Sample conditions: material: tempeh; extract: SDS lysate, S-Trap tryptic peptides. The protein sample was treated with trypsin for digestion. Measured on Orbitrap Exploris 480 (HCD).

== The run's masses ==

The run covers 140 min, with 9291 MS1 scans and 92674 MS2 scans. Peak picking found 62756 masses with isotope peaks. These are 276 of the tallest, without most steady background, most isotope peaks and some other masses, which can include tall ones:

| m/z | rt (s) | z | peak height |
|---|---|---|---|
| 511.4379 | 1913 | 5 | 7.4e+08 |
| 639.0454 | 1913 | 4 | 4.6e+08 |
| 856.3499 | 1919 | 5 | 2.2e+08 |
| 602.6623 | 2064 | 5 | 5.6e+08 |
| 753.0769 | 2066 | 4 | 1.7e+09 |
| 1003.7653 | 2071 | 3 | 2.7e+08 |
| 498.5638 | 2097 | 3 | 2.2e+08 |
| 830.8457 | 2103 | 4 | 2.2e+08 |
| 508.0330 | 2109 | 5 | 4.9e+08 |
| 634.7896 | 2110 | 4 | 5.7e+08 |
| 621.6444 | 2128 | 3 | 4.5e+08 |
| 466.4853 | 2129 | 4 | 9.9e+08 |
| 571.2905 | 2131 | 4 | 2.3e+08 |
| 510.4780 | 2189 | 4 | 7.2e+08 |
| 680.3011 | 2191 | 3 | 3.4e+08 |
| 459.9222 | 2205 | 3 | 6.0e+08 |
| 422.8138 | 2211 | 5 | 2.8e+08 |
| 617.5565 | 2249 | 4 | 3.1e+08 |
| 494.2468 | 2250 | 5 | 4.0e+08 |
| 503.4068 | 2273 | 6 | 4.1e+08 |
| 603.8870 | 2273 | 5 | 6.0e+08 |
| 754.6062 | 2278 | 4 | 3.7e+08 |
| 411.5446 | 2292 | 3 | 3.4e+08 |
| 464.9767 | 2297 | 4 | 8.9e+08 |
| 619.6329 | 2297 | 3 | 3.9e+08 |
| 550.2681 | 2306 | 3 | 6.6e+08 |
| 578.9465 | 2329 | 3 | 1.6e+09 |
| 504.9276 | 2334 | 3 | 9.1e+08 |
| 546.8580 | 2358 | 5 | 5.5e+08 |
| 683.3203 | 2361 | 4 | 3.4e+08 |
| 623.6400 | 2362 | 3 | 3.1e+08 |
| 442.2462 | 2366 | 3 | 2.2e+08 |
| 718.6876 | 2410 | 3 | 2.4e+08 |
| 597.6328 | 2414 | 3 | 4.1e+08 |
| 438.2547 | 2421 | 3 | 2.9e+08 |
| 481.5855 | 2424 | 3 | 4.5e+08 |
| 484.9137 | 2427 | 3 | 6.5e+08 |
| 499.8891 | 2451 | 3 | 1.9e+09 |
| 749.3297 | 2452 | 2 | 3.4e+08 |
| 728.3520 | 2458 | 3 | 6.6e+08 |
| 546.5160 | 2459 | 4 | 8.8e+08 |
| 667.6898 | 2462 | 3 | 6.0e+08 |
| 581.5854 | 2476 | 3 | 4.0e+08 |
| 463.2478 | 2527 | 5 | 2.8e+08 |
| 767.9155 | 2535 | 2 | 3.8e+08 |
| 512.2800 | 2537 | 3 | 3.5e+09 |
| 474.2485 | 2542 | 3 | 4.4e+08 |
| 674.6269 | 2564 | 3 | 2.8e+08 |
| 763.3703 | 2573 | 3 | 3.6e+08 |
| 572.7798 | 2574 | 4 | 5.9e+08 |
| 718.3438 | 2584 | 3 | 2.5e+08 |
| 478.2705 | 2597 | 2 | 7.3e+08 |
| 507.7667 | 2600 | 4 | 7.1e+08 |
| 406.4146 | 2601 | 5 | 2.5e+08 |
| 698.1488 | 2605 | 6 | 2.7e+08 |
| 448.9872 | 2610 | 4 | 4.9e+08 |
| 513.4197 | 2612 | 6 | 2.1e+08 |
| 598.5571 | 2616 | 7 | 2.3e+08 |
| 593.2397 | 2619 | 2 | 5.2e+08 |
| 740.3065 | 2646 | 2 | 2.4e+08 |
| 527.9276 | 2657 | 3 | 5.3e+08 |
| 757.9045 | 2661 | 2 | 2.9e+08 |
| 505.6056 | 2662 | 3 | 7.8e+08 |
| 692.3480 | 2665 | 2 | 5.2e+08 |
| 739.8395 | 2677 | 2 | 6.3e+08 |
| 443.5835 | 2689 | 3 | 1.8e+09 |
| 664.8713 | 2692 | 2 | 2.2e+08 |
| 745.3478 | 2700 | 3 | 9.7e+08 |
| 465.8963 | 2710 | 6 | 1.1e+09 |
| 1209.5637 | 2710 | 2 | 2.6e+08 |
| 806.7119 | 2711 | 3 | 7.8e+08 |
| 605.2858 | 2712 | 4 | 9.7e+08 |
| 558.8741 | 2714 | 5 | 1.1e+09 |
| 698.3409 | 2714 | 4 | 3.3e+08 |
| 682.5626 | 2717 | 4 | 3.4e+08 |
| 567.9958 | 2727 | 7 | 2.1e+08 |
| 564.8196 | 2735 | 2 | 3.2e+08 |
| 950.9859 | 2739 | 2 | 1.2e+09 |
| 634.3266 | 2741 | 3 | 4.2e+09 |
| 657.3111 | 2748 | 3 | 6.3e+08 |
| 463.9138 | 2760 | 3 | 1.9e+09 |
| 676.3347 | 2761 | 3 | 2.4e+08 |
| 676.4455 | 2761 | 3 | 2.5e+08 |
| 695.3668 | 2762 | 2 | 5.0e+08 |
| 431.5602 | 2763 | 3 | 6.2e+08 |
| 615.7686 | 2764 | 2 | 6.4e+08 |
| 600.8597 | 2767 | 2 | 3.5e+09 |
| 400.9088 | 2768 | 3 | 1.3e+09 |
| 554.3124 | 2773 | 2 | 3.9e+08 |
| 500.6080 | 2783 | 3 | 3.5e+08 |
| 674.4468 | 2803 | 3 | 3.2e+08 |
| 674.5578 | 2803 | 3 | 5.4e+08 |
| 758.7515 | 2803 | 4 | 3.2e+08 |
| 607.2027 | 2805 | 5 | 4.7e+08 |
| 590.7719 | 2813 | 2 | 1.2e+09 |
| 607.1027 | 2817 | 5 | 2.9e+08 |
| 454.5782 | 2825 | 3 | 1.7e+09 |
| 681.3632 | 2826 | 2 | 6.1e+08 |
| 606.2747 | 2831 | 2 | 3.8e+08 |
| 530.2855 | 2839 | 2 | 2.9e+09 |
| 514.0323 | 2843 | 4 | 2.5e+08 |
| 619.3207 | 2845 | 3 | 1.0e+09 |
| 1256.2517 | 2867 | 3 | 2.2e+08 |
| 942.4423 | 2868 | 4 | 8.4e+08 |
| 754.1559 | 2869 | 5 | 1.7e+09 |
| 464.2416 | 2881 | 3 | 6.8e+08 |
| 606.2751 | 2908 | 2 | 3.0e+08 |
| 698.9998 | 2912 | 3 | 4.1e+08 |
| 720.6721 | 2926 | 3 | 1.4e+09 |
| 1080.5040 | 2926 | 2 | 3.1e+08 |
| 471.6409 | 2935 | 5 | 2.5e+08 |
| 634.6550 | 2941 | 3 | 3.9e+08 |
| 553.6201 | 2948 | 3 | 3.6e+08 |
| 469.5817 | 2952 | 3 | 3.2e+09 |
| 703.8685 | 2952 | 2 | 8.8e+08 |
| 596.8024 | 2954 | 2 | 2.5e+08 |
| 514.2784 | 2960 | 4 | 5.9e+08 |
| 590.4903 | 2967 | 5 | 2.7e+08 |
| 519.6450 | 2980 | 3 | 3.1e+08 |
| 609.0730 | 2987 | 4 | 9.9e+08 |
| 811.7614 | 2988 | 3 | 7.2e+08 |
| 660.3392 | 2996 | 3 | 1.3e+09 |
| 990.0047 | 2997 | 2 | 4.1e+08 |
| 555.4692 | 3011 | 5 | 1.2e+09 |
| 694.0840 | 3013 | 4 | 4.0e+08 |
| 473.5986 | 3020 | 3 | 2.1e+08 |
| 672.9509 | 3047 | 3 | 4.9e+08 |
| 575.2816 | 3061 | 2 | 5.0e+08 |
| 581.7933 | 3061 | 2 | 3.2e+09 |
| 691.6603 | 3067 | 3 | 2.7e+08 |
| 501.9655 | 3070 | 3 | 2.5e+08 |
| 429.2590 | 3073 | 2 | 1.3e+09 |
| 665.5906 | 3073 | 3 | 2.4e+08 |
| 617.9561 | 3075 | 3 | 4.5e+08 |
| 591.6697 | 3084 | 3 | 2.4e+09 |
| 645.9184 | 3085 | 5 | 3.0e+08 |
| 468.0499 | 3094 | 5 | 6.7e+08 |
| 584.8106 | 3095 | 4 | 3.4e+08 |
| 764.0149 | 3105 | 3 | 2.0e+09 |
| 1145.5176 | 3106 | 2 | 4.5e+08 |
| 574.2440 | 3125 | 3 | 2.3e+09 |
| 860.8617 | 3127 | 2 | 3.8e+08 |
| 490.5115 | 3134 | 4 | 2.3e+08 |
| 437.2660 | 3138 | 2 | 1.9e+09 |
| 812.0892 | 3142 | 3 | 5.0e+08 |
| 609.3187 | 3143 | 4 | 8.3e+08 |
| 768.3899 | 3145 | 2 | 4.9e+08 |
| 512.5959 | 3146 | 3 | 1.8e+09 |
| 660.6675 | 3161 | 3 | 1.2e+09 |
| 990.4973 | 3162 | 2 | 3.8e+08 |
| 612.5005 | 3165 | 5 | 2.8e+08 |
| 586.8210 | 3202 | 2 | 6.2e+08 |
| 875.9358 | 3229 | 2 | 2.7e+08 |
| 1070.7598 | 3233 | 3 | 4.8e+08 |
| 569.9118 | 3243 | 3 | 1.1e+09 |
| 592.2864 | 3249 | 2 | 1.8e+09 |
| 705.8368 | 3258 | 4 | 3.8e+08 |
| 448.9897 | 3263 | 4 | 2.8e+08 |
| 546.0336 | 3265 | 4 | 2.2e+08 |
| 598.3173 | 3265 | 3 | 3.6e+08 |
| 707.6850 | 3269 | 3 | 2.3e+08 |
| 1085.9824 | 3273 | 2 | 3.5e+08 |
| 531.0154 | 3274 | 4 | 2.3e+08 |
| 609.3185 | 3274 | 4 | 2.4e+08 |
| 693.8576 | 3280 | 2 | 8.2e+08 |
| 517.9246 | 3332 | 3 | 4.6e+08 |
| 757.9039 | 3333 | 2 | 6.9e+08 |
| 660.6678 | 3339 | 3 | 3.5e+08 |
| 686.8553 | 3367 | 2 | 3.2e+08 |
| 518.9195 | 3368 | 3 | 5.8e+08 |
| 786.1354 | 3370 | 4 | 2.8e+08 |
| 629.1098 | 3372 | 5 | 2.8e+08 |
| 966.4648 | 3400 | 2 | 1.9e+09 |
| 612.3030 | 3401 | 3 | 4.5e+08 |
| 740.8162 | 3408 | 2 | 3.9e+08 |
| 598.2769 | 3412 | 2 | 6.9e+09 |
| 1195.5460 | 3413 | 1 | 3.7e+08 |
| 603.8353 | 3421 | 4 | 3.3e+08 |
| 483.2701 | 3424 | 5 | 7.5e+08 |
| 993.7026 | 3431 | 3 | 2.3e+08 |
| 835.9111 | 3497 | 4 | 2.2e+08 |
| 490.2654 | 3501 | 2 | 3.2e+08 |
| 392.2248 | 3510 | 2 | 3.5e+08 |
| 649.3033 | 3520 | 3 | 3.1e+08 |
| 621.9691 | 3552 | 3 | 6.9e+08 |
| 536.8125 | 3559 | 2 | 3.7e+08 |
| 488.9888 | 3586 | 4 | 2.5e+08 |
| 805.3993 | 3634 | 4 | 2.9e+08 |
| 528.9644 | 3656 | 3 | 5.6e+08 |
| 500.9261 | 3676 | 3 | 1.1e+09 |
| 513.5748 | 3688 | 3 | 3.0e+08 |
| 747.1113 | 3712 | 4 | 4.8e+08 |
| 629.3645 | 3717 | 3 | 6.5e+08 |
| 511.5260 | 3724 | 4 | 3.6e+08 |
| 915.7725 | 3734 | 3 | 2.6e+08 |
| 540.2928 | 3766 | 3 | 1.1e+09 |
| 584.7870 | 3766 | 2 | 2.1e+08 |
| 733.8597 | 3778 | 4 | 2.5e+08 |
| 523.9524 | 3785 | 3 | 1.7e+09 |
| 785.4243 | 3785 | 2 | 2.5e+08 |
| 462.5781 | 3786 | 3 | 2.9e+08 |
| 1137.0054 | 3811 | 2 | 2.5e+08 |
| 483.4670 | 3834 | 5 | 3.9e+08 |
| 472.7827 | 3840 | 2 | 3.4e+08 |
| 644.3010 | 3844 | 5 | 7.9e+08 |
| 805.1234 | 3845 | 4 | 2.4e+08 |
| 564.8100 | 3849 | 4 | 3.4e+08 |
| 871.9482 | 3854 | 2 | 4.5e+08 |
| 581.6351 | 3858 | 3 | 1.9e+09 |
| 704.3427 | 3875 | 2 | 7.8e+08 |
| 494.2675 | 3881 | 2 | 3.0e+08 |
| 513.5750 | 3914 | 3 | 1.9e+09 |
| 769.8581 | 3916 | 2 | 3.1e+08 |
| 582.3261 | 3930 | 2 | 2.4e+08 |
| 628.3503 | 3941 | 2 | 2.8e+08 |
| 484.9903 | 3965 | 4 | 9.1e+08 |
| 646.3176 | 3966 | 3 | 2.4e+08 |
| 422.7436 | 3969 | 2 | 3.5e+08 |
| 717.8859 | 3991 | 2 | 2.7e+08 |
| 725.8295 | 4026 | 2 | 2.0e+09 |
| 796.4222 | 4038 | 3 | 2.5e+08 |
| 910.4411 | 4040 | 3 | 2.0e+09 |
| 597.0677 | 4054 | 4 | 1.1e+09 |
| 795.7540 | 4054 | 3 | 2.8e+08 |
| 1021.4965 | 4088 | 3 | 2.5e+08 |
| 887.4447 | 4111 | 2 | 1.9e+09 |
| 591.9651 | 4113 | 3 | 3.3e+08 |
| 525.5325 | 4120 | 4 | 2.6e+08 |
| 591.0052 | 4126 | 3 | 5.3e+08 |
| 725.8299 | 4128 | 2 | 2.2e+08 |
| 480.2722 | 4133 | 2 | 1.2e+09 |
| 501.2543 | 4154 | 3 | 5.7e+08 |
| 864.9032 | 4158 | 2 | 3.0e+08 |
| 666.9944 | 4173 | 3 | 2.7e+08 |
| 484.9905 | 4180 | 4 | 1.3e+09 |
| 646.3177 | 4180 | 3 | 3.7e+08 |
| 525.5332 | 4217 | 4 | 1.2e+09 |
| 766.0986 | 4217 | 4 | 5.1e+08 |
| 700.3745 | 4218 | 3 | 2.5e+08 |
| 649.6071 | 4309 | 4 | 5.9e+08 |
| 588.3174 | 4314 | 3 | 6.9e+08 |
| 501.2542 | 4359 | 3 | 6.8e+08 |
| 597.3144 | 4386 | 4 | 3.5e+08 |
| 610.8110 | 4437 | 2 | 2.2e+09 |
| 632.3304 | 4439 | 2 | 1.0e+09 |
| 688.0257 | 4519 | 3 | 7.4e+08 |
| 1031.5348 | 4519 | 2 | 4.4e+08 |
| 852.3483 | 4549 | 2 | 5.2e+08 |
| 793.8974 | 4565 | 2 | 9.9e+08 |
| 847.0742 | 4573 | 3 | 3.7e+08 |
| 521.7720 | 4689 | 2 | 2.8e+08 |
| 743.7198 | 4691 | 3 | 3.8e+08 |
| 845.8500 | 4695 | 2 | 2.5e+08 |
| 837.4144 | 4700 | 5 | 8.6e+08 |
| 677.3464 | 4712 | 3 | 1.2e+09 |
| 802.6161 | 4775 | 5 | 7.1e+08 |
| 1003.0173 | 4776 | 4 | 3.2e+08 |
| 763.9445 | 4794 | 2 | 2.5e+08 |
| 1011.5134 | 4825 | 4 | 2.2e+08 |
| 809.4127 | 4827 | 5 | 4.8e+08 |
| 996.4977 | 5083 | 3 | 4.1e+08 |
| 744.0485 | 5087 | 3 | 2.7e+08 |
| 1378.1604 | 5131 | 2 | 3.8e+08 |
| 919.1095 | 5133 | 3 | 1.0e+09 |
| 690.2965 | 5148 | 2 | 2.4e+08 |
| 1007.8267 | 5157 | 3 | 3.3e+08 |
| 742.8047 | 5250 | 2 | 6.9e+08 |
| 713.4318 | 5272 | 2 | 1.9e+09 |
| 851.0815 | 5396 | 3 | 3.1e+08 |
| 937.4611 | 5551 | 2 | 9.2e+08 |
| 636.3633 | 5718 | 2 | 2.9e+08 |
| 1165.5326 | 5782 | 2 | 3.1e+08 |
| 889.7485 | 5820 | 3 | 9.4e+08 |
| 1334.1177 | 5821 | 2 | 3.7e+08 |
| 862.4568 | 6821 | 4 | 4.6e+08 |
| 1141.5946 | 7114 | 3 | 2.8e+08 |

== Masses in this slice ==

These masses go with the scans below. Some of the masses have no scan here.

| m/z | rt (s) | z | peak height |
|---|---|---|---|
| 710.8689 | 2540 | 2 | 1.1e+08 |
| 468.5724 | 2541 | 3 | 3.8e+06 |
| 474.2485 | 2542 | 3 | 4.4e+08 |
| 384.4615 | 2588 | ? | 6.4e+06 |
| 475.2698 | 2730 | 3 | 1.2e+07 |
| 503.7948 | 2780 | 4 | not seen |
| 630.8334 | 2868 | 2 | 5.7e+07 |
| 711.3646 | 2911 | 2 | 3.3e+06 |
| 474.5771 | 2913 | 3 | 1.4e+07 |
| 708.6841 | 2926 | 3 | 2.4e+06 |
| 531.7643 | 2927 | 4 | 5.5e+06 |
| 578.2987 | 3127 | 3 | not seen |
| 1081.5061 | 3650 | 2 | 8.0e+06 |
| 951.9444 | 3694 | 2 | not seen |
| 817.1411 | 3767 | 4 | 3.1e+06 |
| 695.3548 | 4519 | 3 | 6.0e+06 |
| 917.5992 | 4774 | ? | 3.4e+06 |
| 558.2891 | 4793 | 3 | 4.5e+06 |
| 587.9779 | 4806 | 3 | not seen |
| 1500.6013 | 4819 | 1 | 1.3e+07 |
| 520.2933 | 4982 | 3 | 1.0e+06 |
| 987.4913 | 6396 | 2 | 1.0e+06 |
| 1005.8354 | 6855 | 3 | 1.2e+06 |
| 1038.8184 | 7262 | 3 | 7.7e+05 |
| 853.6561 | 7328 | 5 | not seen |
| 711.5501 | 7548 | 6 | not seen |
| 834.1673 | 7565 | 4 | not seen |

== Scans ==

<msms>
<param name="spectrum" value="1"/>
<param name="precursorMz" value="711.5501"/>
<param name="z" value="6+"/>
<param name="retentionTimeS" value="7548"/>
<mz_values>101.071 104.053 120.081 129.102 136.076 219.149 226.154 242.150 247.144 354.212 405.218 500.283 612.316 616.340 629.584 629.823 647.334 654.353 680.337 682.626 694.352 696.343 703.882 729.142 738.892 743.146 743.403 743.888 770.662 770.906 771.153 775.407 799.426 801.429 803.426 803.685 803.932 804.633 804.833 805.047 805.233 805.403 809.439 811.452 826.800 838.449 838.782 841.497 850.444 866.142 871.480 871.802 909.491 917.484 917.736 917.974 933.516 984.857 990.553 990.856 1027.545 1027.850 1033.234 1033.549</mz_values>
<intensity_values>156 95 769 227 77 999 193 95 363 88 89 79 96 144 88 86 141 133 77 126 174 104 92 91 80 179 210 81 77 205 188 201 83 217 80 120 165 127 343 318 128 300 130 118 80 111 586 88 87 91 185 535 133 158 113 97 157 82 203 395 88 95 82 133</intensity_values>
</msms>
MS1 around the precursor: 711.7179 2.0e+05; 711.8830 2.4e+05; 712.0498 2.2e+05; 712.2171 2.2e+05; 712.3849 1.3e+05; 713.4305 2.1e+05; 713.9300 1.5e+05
Explained peaks: 616.34: y6; 841.50: y8; 500.28: y10++; 647.33: y18+++; 838.45: y24+++; 871.48: y25+++; 654.35: y37^6; 247.14: b2; 811.45: b7; 1033.55: b20-H2O++; 219.15: a2; 354.21: int(PKQ); 101.07: imm. Q; 104.05: imm. M; 120.08: imm. F
Proposed sequence: FVPKQPNMILQGDAIVTSSGKLQLNKVDENGTPKPSSLGR - weak, 60% / something else - weak, 40%

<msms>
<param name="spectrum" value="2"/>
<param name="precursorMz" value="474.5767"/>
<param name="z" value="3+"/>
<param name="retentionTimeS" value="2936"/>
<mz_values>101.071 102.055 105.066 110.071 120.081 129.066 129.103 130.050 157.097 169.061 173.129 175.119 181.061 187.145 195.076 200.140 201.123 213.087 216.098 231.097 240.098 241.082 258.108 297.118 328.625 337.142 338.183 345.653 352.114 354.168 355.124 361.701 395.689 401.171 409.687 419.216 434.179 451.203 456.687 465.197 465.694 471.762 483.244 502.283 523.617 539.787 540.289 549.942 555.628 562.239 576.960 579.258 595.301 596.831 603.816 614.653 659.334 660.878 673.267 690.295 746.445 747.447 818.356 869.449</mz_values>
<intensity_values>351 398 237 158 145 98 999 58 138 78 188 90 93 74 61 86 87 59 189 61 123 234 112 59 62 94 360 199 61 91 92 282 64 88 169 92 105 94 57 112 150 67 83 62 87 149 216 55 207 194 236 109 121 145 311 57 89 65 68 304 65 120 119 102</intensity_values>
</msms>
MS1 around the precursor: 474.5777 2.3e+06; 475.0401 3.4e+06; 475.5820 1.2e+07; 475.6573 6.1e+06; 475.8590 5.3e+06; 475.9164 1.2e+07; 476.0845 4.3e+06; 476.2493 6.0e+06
Explained peaks: 175.12: y1; 338.18: y2; 361.70: y5++; 419.22: y6++; 483.24: y7++; 539.79: y8++; 603.82: y9++; 216.10: b2; 595.30: y9-NH3++; 659.33: y10-NH3++; 101.07: imm. Q
Proposed sequence: SQQLQN[Deamidated]LRDYR - strong, 95%

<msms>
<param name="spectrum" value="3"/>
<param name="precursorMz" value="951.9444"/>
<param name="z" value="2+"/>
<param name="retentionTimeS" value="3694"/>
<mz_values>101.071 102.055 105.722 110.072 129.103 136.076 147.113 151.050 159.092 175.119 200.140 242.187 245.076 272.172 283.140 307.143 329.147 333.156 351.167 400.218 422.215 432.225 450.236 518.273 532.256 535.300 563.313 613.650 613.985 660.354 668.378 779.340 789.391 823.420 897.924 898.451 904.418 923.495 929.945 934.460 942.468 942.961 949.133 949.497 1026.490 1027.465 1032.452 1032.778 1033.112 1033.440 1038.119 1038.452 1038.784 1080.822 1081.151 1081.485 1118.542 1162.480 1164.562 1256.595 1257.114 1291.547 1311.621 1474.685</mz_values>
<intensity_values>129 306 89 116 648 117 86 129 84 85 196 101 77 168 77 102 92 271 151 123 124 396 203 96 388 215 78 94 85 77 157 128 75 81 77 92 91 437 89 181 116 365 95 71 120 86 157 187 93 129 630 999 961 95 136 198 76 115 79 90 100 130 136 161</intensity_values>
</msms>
Explained peaks: 147.11: y1; 668.38: y6; 1026.49: y9; 1311.62: y12; 1474.69: y13; 329.15: b4; 129.10: a2; 102.06: imm. E; 136.08: imm. Y
Proposed sequence: VGDGVYGDINEDPVNNPK selected as M+1 - strong, 85% / something else - very weak, 15%

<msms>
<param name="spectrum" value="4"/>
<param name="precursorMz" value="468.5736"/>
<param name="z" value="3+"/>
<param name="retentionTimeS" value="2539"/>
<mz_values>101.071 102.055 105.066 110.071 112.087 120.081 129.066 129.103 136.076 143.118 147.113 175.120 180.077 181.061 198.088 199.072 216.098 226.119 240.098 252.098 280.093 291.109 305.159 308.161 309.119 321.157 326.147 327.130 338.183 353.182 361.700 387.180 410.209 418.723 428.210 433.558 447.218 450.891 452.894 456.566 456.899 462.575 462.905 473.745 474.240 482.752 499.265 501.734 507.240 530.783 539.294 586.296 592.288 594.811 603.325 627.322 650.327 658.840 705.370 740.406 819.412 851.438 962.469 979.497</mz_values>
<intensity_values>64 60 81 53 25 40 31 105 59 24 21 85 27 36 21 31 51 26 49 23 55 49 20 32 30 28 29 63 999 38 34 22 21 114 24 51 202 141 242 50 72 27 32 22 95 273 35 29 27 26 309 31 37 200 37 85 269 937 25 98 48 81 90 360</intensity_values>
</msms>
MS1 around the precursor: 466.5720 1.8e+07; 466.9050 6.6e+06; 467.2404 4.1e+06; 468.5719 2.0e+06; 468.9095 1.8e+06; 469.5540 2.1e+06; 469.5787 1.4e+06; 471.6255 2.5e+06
Against scan 2, the neutral mass is about 18.01 Da lighter. Shared peaks include scan 2's b2, y1, y2 and y5++. Shifted by that mass, divided by the ion's charge: that scan's y9++ to 594.81.
Explained peaks: 175.12: y1; 338.18: y2; 305.16: y4++; 361.70: y5++; 418.72: y6++; 482.75: y7++; 539.29: y8++; 594.81: y9++; 658.84: y10++; 216.10: b2; 327.13: b3; 321.16: y2-NH3; 592.29: y4-NH3; 705.37: y5-NH3; 819.41: y6-NH3; 410.21: y6-NH3++; 473.75: y7-H2O++; 474.24: y7-NH3++; 530.78: y8-NH3++; 586.30: y9-NH3++; 650.33: y10-NH3++; 198.09: b2-H2O; 199.07: b2-NH3; 309.12: b3-H2O; 240.10: int(QQ[Ammonia-loss]); 353.18: int(QQ[Ammonia-loss]L); 499.27: int(NLRD); 101.07: imm. Q; 112.09: imm. R-NH3; 136.08: imm. Y
Proposed sequence: SQQ[Ammonia-loss]LQNLRDYR - moderate, 70% / something else - very weak, 30%

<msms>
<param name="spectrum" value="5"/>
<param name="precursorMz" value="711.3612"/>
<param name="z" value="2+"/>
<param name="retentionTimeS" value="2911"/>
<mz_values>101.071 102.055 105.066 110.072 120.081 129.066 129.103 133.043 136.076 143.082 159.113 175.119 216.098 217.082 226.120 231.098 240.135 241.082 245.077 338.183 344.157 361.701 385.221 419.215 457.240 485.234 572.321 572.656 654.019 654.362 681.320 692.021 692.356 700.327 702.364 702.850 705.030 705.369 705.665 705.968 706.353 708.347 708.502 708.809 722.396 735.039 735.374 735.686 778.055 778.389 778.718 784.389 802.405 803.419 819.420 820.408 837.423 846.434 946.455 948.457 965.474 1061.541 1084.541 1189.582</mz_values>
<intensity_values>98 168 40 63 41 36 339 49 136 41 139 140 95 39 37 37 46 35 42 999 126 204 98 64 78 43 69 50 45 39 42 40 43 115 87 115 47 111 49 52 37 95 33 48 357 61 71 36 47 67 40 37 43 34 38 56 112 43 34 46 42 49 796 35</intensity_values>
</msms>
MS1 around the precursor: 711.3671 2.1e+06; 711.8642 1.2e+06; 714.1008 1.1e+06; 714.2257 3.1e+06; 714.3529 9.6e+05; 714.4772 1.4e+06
The same neutral mass as scan 2, in a different charge state and at about the same time. The peaks in common include scan 2's b2, y1, y2, y5++ and y6++.
Explained peaks: 175.12: y1; 338.18: y2; 722.40: y5; 361.70: y5++; 837.42: y6; 419.22: y6++; 965.47: y7; 216.10: b2; 344.16: b3; 457.24: b4; 700.33: b6; 1084.54: b9; 705.37: y5-NH3; 948.46: y7-NH3; 1061.54: y8-NH3; 702.85: p-NH3++; 385.22: int(N[Deamidated]LR); 485.23: int(QLQN[Deamidated]); 101.07: imm. Q; 136.08: imm. Y
Proposed sequence: SQQLQN[Deamidated]LRDYR - very strong, 99%

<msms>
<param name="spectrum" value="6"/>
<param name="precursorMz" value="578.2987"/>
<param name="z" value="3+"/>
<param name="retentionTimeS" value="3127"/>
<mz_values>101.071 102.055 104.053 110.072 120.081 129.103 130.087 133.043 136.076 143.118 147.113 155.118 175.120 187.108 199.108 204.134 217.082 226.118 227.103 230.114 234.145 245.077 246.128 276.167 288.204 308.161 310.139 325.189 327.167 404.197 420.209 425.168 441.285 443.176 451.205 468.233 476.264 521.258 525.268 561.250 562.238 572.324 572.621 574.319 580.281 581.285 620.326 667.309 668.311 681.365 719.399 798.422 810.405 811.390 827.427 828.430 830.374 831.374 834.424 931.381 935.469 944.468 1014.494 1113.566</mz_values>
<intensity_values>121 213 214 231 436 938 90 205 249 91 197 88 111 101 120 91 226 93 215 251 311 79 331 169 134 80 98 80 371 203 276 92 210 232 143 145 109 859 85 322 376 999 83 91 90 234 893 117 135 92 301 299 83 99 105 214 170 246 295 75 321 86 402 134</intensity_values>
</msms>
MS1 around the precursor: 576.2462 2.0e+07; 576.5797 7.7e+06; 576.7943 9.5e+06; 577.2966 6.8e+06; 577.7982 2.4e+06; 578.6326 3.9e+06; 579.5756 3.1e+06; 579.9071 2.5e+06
Explained peaks: 147.11: y1; 234.15: y2; 420.21: y4; 521.26: y5; 620.33: y6; 719.40: y7; 834.42: y8; 935.47: y9; 468.23: y9++; 581.29: y11++; 441.29: b4; 572.32: b5; 798.42: b7; 1014.49: b9; 1113.57: b10; 129.10: y1-H2O; 130.09: y1-NH3; 120.08: b2-H2O++; 572.62: p-NH3+++; 199.11: int(PE-CO); 217.08: int(TD); 227.10: int(PE); 443.18: int(PETD); 101.07: imm. Q; 102.06: imm. E; 104.05: imm. M
Proposed sequence: KQLAMPETDVVTGESK - very strong, 99%

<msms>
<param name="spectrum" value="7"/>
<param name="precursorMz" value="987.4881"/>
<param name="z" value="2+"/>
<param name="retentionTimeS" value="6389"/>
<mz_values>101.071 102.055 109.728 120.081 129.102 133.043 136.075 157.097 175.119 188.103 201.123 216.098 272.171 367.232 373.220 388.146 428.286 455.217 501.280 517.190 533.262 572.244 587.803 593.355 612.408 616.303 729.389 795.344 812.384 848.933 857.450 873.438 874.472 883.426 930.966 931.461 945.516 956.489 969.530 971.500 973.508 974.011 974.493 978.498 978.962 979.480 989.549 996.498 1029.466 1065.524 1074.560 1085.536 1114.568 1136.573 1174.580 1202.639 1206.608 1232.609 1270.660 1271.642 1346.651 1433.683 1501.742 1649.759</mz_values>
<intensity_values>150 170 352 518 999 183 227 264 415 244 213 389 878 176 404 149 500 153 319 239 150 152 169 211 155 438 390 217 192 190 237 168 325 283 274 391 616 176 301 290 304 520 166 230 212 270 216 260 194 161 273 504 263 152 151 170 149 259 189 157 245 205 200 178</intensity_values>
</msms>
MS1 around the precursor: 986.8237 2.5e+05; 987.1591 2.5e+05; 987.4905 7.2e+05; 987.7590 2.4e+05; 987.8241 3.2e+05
Explained peaks: none made
Proposed sequence: not identified

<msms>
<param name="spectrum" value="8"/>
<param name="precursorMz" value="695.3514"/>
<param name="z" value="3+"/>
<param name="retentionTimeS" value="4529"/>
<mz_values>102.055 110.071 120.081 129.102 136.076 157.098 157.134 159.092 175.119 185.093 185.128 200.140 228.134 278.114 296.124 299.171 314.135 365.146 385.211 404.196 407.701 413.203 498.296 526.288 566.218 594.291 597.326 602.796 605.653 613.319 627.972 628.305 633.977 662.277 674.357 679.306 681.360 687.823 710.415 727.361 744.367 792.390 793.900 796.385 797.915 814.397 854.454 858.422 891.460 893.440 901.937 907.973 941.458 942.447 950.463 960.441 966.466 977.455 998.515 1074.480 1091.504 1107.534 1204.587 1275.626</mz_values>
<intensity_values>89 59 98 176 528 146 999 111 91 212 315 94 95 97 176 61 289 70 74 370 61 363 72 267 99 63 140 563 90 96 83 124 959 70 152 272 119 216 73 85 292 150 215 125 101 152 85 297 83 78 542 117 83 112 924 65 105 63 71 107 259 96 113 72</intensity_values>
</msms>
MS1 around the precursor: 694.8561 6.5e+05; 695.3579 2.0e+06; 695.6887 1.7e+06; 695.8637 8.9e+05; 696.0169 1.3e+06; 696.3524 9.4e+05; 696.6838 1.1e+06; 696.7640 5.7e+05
Explained peaks: none made
Proposed sequence: unassigned

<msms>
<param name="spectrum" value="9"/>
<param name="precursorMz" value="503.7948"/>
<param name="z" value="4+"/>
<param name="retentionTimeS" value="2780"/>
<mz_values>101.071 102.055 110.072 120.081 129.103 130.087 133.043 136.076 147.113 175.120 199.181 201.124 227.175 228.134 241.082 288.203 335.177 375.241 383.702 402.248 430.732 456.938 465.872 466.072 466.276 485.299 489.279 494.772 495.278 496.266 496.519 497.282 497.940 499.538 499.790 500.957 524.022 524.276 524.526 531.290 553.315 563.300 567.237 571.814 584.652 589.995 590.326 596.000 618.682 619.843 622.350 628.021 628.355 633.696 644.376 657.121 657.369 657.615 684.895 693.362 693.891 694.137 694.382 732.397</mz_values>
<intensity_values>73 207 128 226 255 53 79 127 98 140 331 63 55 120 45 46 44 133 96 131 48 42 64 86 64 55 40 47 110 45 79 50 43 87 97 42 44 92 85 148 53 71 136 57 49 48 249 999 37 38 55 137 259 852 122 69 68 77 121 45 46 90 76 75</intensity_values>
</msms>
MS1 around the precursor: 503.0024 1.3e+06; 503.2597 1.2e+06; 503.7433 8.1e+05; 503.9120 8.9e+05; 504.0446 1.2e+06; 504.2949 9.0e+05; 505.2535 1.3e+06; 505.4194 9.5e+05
Explained peaks: 175.12: y1; 288.20: y2; 402.25: y3; 531.29: y4; 644.38: y5; 553.32: y13+++; 596.00: y14+++; 633.70: y15+++; 227.18: b2; 684.90: b11++; 456.94: b11+++; 199.18: a2; 499.54: p-NH3++++; 228.13: int(NL); 101.07: imm. Q; 102.06: imm. E; 120.08: imm. F; 499.79: p-NH3++++ isotope
Proposed sequence: LLQRFNKRSPQLENLR - very strong, 99%

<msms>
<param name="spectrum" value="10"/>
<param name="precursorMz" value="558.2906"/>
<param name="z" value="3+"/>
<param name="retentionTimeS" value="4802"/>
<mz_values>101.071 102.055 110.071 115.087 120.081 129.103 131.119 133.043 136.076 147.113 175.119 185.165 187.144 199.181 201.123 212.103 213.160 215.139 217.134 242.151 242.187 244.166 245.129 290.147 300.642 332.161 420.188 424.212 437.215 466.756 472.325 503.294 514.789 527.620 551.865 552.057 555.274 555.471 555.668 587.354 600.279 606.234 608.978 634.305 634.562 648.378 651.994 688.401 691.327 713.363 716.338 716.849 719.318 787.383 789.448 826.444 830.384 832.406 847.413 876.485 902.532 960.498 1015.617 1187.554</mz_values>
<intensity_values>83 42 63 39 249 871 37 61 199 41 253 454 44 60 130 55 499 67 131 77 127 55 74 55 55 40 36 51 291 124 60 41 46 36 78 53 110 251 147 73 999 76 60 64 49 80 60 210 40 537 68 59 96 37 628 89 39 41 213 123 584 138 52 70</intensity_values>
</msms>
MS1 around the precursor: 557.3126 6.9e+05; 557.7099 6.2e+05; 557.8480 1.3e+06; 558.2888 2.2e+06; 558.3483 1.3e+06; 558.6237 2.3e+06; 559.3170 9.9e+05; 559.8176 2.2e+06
Explained peaks: 175.12: y1; 290.15: y2; 437.22: y3; 600.28: y4; 300.64: y4++; 713.36: y5; 826.44: y6; 1187.55: y9; 716.34: y11++; 242.19: b2; 847.41: b7; 424.21: b7++; 960.50: b8; 420.19: y3-NH3; 830.38: b7-NH3; 332.16: int(PFS); 606.23: int(PFSC[Carbamidomethyl]N); 719.32: int(PFSC[Carbamidomethyl]NL); 120.08: imm. F; 133.04: imm. C(cam); 136.08: imm. Y
Proposed sequence: LKPFSC[Carbamidomethyl]NLLYFDR - very strong, 99%
Likely interfering peptide: VLITTDLLAR (2+, m/z 557.85): 213.16: b2; 472.33: y4; 587.35: y5; 688.40: y6; 789.45: y7; 902.53: y8; 1015.62: y9

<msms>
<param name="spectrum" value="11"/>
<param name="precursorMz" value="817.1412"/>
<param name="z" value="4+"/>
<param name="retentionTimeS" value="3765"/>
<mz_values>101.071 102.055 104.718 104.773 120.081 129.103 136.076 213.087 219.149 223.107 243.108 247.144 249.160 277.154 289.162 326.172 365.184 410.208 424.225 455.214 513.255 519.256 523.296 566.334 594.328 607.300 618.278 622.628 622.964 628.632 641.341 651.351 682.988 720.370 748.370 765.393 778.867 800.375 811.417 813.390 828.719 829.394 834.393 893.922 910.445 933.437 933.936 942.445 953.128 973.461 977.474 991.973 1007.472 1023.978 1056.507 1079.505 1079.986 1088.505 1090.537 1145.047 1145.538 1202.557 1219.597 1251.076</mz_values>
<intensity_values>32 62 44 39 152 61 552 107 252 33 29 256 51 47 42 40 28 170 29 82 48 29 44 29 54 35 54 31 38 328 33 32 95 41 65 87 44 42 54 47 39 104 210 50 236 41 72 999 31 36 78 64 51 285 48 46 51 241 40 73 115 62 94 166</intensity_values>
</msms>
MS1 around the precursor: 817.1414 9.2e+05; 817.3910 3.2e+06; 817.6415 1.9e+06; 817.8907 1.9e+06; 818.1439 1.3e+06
Explained peaks: 289.16: y3; 513.26: y5; 641.34: y6; 778.87: y13++; 829.39: y14++; 893.92: y15++; 942.45: y16++; 628.63: y16+++; 1023.98: y17++; 682.99: y17+++; 1088.51: y18++; 1145.05: y19++; 1202.56: y20++; 1251.08: y21++; 834.39: y21+++; 247.14: b2; 410.21: b3; 523.30: b4; 594.33: b5; 651.35: b6; 765.39: b7; 977.47: b9; 1219.60: b11; 910.45: y16-CH4SO++; 933.44: y16-H2O++; 933.94: y16-NH3++; 991.97: y17-CH4SO++; 1079.51: y18-H2O++; 1079.99: y18-NH3++; 748.37: b7-NH3; 219.15: a2; 566.33: a5; 213.09: int(PD); 243.11: int(AGN); 249.16: int(YL-CO); 277.15: int(YL); 326.17: int(PDI); 424.23: int(FYL); 455.21: int(PDIE); 618.28: int(PDIEY); 101.07: imm. Q; 102.06: imm. E; 120.08: imm. F; 136.08: imm. Y; 1145.54: y19++ isotope
Proposed sequence: VFYLAGNPDIEYPETM[Oxidation]QQQQQQKSHGGR - very strong, 99%

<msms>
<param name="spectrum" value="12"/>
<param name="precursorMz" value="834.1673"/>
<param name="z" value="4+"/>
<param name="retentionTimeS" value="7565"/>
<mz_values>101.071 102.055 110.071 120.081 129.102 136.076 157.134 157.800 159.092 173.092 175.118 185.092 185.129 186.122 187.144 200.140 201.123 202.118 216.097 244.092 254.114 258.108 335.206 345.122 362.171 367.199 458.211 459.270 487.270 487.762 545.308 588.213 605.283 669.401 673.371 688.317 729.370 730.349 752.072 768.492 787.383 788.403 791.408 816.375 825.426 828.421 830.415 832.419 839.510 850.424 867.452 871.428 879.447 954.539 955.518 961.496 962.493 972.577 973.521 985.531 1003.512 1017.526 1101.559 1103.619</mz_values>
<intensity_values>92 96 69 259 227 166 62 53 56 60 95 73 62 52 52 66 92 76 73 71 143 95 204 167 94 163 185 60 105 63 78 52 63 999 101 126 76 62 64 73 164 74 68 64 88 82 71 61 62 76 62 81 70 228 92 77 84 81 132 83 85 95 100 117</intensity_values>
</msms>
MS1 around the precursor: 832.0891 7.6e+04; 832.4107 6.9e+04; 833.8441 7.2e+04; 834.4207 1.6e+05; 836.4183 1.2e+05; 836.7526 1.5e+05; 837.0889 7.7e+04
Explained peaks: 175.12: y1; 459.27: y4; 669.40: y6; 335.21: y6++; 839.51: y8; 954.54: y9; 185.09: b2; 345.12: b3; 458.21: b4; 605.28: b5; 688.32: b6-H2O; 787.38: b7-H2O; 101.07: imm. Q; 102.06: imm. E; 120.08: imm. F
Proposed sequence: [Acetyl]-AAC[Carbamidomethyl]IFTVAQDGTADFQTVQEAIDAVPLGNIR - strong, 90%

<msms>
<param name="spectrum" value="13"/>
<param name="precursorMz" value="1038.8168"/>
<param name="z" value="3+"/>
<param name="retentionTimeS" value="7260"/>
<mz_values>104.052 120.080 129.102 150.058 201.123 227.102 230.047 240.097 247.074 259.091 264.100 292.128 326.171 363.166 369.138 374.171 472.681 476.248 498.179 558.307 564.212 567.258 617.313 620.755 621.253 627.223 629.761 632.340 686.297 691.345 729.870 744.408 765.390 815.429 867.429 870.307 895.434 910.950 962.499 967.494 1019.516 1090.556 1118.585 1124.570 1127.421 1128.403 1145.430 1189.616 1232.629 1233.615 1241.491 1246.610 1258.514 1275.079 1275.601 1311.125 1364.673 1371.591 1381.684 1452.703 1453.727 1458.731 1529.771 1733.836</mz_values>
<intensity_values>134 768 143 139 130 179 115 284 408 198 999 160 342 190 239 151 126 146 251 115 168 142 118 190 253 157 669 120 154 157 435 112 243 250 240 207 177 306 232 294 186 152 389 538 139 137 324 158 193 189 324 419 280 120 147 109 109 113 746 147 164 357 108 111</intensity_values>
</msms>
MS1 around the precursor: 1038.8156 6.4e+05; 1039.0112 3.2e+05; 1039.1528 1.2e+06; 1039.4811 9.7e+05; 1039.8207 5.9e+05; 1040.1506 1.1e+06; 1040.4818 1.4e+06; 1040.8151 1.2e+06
Explained peaks: 150.06: y1; 264.10: y2; 363.17: y3; 567.26: y5; 895.43: y8; 1381.68: y12; 691.35: y12++; 1452.70: y13; 1145.43: b10; 1258.51: b11; 1371.59: b12; 247.07: y2-NH3; 1364.67: y12-NH3; 240.10: b2-NH3; 369.14: b3-NH3; 498.18: b4-NH3; 627.22: b5-NH3; 870.31: b7-NH3; 1127.42: b10-H2O; 1128.40: b10-NH3; 1241.49: b11-NH3; 201.12: int(LS); 227.10: int(PE); 259.09: int(EE); 292.13: int(SGF); 374.17: int(PEF); 476.25: int(KEAF); 104.05: imm. M; 120.08: imm. F
Proposed sequence: QQEEENEGSNILSGFAPEFLKEAFGVNM - strong, 90%

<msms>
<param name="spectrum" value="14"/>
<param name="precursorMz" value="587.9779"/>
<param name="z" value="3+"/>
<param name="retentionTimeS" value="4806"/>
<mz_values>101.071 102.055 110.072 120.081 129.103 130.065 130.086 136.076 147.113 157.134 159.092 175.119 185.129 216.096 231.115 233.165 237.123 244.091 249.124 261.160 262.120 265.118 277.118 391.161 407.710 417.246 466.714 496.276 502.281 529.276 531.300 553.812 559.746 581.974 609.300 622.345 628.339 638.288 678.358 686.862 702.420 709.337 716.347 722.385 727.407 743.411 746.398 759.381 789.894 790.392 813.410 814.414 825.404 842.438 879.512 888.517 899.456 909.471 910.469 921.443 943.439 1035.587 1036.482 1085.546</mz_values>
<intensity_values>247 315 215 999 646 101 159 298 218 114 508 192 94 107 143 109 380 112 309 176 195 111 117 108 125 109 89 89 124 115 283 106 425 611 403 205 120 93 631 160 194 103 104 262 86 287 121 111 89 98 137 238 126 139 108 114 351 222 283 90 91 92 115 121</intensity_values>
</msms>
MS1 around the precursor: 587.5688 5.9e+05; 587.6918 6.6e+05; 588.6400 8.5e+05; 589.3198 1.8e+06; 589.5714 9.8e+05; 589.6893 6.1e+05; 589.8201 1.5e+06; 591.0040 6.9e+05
Explained peaks: 147.11: y1; 702.42: y6; 888.52: y8; 1035.59: y9; 553.81: y10++; 622.35: y11++; 686.86: y12++; 743.41: y13++; 277.12: b2; 716.35: b12++; 129.10: y1-H2O; 130.09: y1-NH3; 678.36: y12-NH3++; 638.29: b5-H2O; 709.34: b6-H2O; 943.44: b8-H2O; 102.06: a1; 249.12: a2; 581.97: p-H2O+++; 101.07: imm. Q; 110.07: imm. H; 120.08: imm. F
Proposed sequence: EFLEHAFSVDKQIAK - very strong, 99%

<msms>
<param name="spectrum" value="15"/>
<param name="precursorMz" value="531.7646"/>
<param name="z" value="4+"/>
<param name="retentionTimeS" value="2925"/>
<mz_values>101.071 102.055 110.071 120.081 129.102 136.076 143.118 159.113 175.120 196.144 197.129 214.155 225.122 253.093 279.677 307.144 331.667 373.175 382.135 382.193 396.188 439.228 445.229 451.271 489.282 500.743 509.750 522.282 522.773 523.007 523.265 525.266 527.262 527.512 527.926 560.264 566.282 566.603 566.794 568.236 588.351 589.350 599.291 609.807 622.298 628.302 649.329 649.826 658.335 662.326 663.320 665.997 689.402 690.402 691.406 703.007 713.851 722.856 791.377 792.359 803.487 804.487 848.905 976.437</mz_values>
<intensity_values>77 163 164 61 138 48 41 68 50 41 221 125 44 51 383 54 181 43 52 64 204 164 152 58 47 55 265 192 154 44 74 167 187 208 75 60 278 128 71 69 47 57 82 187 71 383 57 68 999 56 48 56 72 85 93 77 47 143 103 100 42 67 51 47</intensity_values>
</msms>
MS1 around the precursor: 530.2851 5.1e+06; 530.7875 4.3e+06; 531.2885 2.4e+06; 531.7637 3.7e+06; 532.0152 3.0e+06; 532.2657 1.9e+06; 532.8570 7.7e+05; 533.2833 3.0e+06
Explained peaks: 175.12: y1; 279.68: y4++; 445.23: y7++; 509.75: y8++; 609.81: y10++; 658.34: y11++; 439.23: y11+++; 722.86: y12++; 527.93: y13+++; 848.91: y14++; 599.29: y15+++; 628.30: y16+++; 666.00: y17+++; 500.74: y8-H2O++; 649.33: y11-H2O++; 649.83: y11-NH3++; 713.85: y12-H2O++; 225.12: b2-NH3; 525.27: b5-H2O; 662.33: b6-H2O; 331.67: b6-H2O++; 792.36: b7-NH3; 396.19: b7-H2O++; 976.44: b9-NH3; 101.07: a1; 214.16: a2; 527.26: p-H2O++++; 527.51: p-NH3++++; 253.09: int(DH); 382.14: int(DHE); 102.06: imm. E; 110.07: imm. H
Proposed sequence: QLSVDHEPSIESEDIRNR - very strong, 99%

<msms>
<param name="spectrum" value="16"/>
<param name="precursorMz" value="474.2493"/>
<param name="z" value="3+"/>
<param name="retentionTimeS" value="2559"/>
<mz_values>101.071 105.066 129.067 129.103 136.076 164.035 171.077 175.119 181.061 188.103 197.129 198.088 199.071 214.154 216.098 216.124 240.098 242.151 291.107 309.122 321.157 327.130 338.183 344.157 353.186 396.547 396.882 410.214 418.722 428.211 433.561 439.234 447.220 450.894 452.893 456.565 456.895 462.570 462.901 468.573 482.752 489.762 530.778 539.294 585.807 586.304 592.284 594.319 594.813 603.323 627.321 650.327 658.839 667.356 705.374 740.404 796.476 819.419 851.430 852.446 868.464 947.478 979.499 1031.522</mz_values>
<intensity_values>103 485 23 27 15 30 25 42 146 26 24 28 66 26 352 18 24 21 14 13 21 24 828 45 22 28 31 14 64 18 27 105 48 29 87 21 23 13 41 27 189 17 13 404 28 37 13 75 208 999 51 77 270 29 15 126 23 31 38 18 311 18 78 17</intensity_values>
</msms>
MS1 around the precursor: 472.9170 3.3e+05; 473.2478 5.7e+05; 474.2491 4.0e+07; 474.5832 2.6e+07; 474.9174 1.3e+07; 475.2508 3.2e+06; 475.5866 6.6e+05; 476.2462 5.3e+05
Relative to scan 5, the neutral mass is about 0.98 Da lighter. Recurring here: scan 5's b2, b3, y1 and y2. Shifted by that mass, divided by the ion's charge: that scan's y6++ to 418.72.
Explained peaks: 175.12: y1; 338.18: y2; 418.72: y6++; 482.75: y7++; 539.29: y8++; 603.32: y9++; 667.36: y10++; 216.10: b2; 344.16: b3; 321.16: y2-NH3; 592.28: y4-NH3; 705.37: y5-NH3; 353.19: y5-NH3++; 819.42: y6-NH3; 410.21: y6-NH3++; 947.48: y7-NH3; 530.78: y8-NH3++; 594.32: y9-H2O++; 594.81: y9-NH3++; 658.84: y10-NH3++; 198.09: b2-H2O; 199.07: b2-NH3; 327.13: b3-NH3; 439.23: b4-H2O; 188.10: a2; 468.57: p-NH3+++; 214.15: int(QL-CO); 242.15: int(QL); 101.07: imm. Q; 136.08: imm. Y
Proposed sequence: SQQLQNLRDYR - very strong, 99%

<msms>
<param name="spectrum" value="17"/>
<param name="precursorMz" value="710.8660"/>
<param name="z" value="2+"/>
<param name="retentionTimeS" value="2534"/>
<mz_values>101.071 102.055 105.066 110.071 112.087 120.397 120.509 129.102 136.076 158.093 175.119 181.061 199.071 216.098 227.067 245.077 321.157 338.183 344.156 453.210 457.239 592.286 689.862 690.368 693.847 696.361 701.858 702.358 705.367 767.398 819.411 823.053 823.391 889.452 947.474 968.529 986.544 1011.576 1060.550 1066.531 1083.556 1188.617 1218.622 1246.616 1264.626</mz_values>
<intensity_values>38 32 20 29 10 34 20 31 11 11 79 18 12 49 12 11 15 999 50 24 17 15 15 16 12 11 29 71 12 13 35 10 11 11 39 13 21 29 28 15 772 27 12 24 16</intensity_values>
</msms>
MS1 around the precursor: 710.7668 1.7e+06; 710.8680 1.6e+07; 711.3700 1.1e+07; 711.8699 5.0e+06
Same neutral mass as scan 16, at another charge and at about the same time. The peaks in common include that scan's b2, b3, y1 and y2.
Explained peaks: 175.12: y1; 338.18: y2; 453.21: y3; 216.10: b2; 344.16: b3; 457.24: b4; 968.53: b8; 1083.56: b9; 1246.62: b10; 158.09: y1-NH3; 321.16: y2-NH3; 592.29: y4-NH3; 705.37: y5-NH3; 819.41: y6-NH3; 947.47: y7-NH3; 1060.55: y8-NH3; 1188.62: y9-NH3; 199.07: b2-NH3; 1066.53: b9-NH3; 1218.62: a10; 701.86: p-H2O++; 702.36: p-NH3++; 101.07: imm. Q; 112.09: imm. R-NH3; 136.08: imm. Y
Proposed sequence: SQQLQNLRDYR - very strong, 99%

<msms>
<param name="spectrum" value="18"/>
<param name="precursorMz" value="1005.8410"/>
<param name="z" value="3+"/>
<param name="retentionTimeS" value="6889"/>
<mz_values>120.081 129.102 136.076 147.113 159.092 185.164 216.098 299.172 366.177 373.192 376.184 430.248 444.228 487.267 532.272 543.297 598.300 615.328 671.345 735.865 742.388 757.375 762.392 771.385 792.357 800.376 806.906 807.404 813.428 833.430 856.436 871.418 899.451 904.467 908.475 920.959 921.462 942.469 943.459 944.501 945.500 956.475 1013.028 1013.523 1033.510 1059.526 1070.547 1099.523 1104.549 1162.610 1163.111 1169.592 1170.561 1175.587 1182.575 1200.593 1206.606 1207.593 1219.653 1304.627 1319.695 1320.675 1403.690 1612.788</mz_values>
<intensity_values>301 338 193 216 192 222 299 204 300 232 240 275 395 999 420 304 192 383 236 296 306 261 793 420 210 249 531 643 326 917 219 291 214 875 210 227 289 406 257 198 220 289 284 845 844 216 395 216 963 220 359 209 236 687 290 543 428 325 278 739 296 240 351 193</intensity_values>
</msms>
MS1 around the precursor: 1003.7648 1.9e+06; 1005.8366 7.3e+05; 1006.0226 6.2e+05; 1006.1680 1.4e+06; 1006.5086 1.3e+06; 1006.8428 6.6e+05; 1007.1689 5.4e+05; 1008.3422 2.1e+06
Explained peaks: 147.11: y1; 376.18: y3; 532.27: y5; 944.50: y9; 1059.53: y10; 1206.61: y11; 1319.70: y12; 908.48: y18++; 792.36: b8; 1200.59: b12; 129.10: y1-H2O; 856.44: y8-NH3; 373.19: b4-H2O; 1182.58: b12-H2O; 120.08: imm. F; 136.08: imm. Y; 945.50: y9 isotope
Proposed sequence: LGYGEQGSPPTIPGGATLIFDAELVGVNDK - strong, 90%

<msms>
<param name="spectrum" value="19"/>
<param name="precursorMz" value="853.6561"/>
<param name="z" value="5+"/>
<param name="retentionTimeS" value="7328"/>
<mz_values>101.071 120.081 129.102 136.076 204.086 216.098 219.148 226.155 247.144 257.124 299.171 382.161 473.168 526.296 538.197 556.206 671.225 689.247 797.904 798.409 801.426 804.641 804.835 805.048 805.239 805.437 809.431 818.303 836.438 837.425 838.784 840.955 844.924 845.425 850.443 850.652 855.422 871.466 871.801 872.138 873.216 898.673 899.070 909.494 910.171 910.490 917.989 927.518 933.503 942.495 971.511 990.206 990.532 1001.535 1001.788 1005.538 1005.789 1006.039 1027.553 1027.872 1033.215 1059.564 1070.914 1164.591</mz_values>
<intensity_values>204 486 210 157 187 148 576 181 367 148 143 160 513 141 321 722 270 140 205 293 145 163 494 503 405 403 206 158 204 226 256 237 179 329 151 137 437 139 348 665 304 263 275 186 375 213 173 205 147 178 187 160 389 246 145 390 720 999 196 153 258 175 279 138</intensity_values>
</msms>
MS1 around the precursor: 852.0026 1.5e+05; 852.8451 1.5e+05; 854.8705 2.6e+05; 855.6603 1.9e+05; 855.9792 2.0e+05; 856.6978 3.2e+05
Explained peaks: 871.47: y25+++; 990.21: y29+++; 247.14: b2; 942.50: b8; 917.99: b17-H2O++; 1005.54: b19-NH3++; 219.15: a2; 101.07: imm. Q; 120.08: imm. F; 871.80: y25+++ isotope; 872.14: y25+++ 2nd isotope; 990.53: y29+++ isotope
Proposed sequence: FVPKQPNMILQGDAIVTSSGKLQLNKVDENGTPKPSSLGR - weak, 60% / something else - weak, 40%

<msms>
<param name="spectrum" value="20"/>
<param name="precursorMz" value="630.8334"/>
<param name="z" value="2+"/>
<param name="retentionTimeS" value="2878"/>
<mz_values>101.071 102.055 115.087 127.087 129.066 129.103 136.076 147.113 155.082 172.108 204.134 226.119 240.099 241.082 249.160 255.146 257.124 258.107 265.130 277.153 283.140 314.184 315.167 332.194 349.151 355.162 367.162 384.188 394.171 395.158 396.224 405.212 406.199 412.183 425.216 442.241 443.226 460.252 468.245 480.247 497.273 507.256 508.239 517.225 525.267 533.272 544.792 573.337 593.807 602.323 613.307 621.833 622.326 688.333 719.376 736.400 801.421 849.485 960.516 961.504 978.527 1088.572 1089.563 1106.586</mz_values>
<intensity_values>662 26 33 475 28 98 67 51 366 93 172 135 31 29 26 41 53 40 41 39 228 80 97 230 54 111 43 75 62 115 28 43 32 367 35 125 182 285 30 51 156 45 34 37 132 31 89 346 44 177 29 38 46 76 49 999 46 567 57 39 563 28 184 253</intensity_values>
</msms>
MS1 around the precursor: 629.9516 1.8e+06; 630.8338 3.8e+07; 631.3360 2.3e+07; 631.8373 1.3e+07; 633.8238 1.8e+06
Explained peaks: 147.11: y1; 204.13: y2; 332.19: y3; 460.25: y4; 1088.57: y10; 544.79: y10++; 801.42: b8; 129.10: y1-H2O; 314.18: y3-H2O; 315.17: y3-NH3; 442.24: y4-H2O; 443.23: y4-NH3; 155.08: b2-H2O; 621.83: p-H2O++; 622.33: p-NH3++; 101.07: imm. Q
Proposed sequence: TADMIAVVQQGK - moderate, 75% / something else - very weak, 25%

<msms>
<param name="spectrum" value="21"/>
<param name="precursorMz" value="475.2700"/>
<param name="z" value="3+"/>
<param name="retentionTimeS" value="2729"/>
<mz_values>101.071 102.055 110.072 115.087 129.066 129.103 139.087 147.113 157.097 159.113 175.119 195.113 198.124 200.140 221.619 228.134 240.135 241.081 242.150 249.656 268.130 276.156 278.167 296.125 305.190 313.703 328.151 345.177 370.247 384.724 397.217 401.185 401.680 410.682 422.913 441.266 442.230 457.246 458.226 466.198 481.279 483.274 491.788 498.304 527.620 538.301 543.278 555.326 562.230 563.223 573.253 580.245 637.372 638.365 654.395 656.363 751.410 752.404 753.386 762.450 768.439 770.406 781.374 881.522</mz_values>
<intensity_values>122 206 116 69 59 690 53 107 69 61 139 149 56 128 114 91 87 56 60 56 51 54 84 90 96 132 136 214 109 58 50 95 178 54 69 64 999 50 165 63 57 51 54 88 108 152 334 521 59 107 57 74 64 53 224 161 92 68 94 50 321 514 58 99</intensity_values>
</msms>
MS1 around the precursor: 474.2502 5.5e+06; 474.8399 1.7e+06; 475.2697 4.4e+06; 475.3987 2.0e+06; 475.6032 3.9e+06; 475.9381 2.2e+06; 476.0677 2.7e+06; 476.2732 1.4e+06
Explained peaks: 147.11: y1; 768.44: y6; 384.72: y6++; 881.52: y7; 441.27: y7++; 491.79: y8++; 242.15: b2; 442.23: b4; 543.28: b5; 656.36: b6; 129.10: y1-H2O; 751.41: y6-NH3; 483.27: y8-NH3++; 101.07: imm. Q
Proposed sequence: LQAQ[Deamidated]TLSSRKYK - very weak, 35% / something else - moderate, 65%

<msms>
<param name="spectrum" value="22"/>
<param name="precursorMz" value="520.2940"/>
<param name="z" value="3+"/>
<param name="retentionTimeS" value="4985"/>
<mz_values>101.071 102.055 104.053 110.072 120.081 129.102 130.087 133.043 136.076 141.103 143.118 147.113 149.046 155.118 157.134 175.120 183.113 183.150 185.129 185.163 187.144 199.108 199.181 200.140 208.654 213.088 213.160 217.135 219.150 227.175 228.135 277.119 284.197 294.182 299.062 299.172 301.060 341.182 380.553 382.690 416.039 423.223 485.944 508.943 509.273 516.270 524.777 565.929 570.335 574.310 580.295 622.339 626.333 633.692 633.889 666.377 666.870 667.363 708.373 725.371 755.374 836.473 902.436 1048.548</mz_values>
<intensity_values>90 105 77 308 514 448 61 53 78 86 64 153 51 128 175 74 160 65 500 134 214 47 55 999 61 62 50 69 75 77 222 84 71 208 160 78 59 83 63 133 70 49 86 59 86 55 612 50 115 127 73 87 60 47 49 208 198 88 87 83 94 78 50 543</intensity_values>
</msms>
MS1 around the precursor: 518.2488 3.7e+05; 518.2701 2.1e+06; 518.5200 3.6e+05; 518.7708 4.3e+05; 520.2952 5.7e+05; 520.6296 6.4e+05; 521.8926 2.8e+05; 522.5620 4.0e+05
Explained peaks: 147.11: y1; 294.18: y2; 423.22: y3; 708.37: y5; 836.47: y6; 1048.55: y8; 524.78: y8++; 574.31: y9++; 666.38: y11++; 228.14: b2; 299.17: b3; 129.10: y1-H2O; 130.09: y1-NH3; 516.27: y8-NH3++; 622.34: y10-NH3++; 200.14: a2; 157.13: int(IA-CO); 185.13: int(IA); 213.09: int(PD); 213.16: int(LV); 277.12: int(EF); 284.20: int(ALV); 341.18: int(PDK); 626.33: int(PDKWV); 755.37: int(PDKWVE); 102.06: imm. E; 120.08: imm. F
Proposed sequence: NIALVPDKWVEFK - very strong, 99%

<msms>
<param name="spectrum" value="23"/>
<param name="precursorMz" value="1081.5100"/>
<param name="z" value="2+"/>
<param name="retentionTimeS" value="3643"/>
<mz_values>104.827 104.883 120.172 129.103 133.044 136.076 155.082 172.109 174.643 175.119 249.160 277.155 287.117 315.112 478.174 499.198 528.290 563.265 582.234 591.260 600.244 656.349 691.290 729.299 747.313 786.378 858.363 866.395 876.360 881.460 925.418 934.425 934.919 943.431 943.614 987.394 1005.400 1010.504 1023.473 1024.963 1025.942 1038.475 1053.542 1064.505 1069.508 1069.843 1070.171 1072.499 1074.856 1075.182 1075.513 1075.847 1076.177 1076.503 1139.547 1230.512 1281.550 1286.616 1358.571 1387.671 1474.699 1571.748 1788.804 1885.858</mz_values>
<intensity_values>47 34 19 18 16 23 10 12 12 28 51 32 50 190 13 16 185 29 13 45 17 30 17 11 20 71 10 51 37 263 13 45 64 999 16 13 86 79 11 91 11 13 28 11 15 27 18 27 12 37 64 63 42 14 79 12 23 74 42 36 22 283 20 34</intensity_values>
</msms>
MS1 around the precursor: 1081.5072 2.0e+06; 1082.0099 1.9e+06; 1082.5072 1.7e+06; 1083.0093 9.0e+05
Explained peaks: 175.12: y1; 528.29: y4; 656.35: y5; 881.46: y7; 1010.50: y8; 1139.55: y9; 1286.62: y10; 1387.67: y11; 1474.70: y12; 1571.75: y13; 786.38: y13++; 866.40: y14++; 1788.80: y15; 1885.86: y16; 943.43: y16++; 1024.96: y17++; 277.16: b2; 591.26: b5; 1281.55: b11; 934.43: y16-H2O++; 934.92: y16-NH3++; 249.16: a2; 563.27: a5; 1072.50: p-H2O++; 155.08: int(PG); 315.11: int(PGC[Carbamidomethyl]); 478.17: int(YPGC[Carbamidomethyl]); 499.20: int(PGC[Carbamidomethyl]PS); 600.24: int(PGC[Carbamidomethyl]PST); 133.04: imm. C(cam); 136.08: imm. Y
Proposed sequence: IYPGC[Carbamidomethyl]PSTFEEPQQPQQR - very strong, 99%

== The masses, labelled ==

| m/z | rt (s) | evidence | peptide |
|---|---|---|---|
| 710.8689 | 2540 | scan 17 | SQQLQNLRDYR |
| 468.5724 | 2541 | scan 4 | SQQ[Ammonia-loss]LQNLRDYR (uncertain) |
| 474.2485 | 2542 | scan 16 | SQQLQNLRDYR |
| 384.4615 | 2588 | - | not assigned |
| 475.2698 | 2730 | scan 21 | LQAQ[Deamidated]TLSSRKYK (only a guess) |
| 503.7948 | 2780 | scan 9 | LLQRFNKRSPQLENLR |
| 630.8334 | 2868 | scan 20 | TADMIAVVQQGK (uncertain) |
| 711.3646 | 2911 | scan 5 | SQQLQN[Deamidated]LRDYR |
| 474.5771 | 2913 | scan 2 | SQQLQN[Deamidated]LRDYR |
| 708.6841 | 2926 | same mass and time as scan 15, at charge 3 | QLSVDHEPSIESEDIRNR |
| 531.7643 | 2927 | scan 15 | QLSVDHEPSIESEDIRNR |
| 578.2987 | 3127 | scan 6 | KQLAMPETDVVTGESK |
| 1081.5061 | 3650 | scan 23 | IYPGC[Carbamidomethyl]PSTFEEPQQPQQR |
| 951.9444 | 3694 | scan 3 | VGDGVYGDINEDPVNNPK selected as M+1 |
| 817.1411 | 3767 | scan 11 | VFYLAGNPDIEYPETM[Oxidation]QQQQQQKSHGGR |
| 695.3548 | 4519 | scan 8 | not assigned |
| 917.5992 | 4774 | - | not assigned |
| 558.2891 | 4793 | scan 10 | LKPFSC[Carbamidomethyl]NLLYFDR |
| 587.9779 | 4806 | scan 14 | EFLEHAFSVDKQIAK |
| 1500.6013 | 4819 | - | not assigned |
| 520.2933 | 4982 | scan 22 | NIALVPDKWVEFK |
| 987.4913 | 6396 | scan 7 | not assigned |
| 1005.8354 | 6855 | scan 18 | LGYGEQGSPPTIPGGATLIFDAELVGVNDK |
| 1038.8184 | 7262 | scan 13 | QQEEENEGSNILSGFAPEFLKEAFGVNM |
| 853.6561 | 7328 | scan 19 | FVPKQPNMILQGDAIVTSSGKLQLNKVDENGTPKPSSLGR (uncertain) |
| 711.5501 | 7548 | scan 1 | FVPKQPNMILQGDAIVTSSGKLQLNKVDENGTPKPSSLGR (uncertain) |
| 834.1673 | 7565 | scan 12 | [Acetyl]-AAC[Carbamidomethyl]IFTVAQDGTADFQTVQEAIDAVPLGNIR |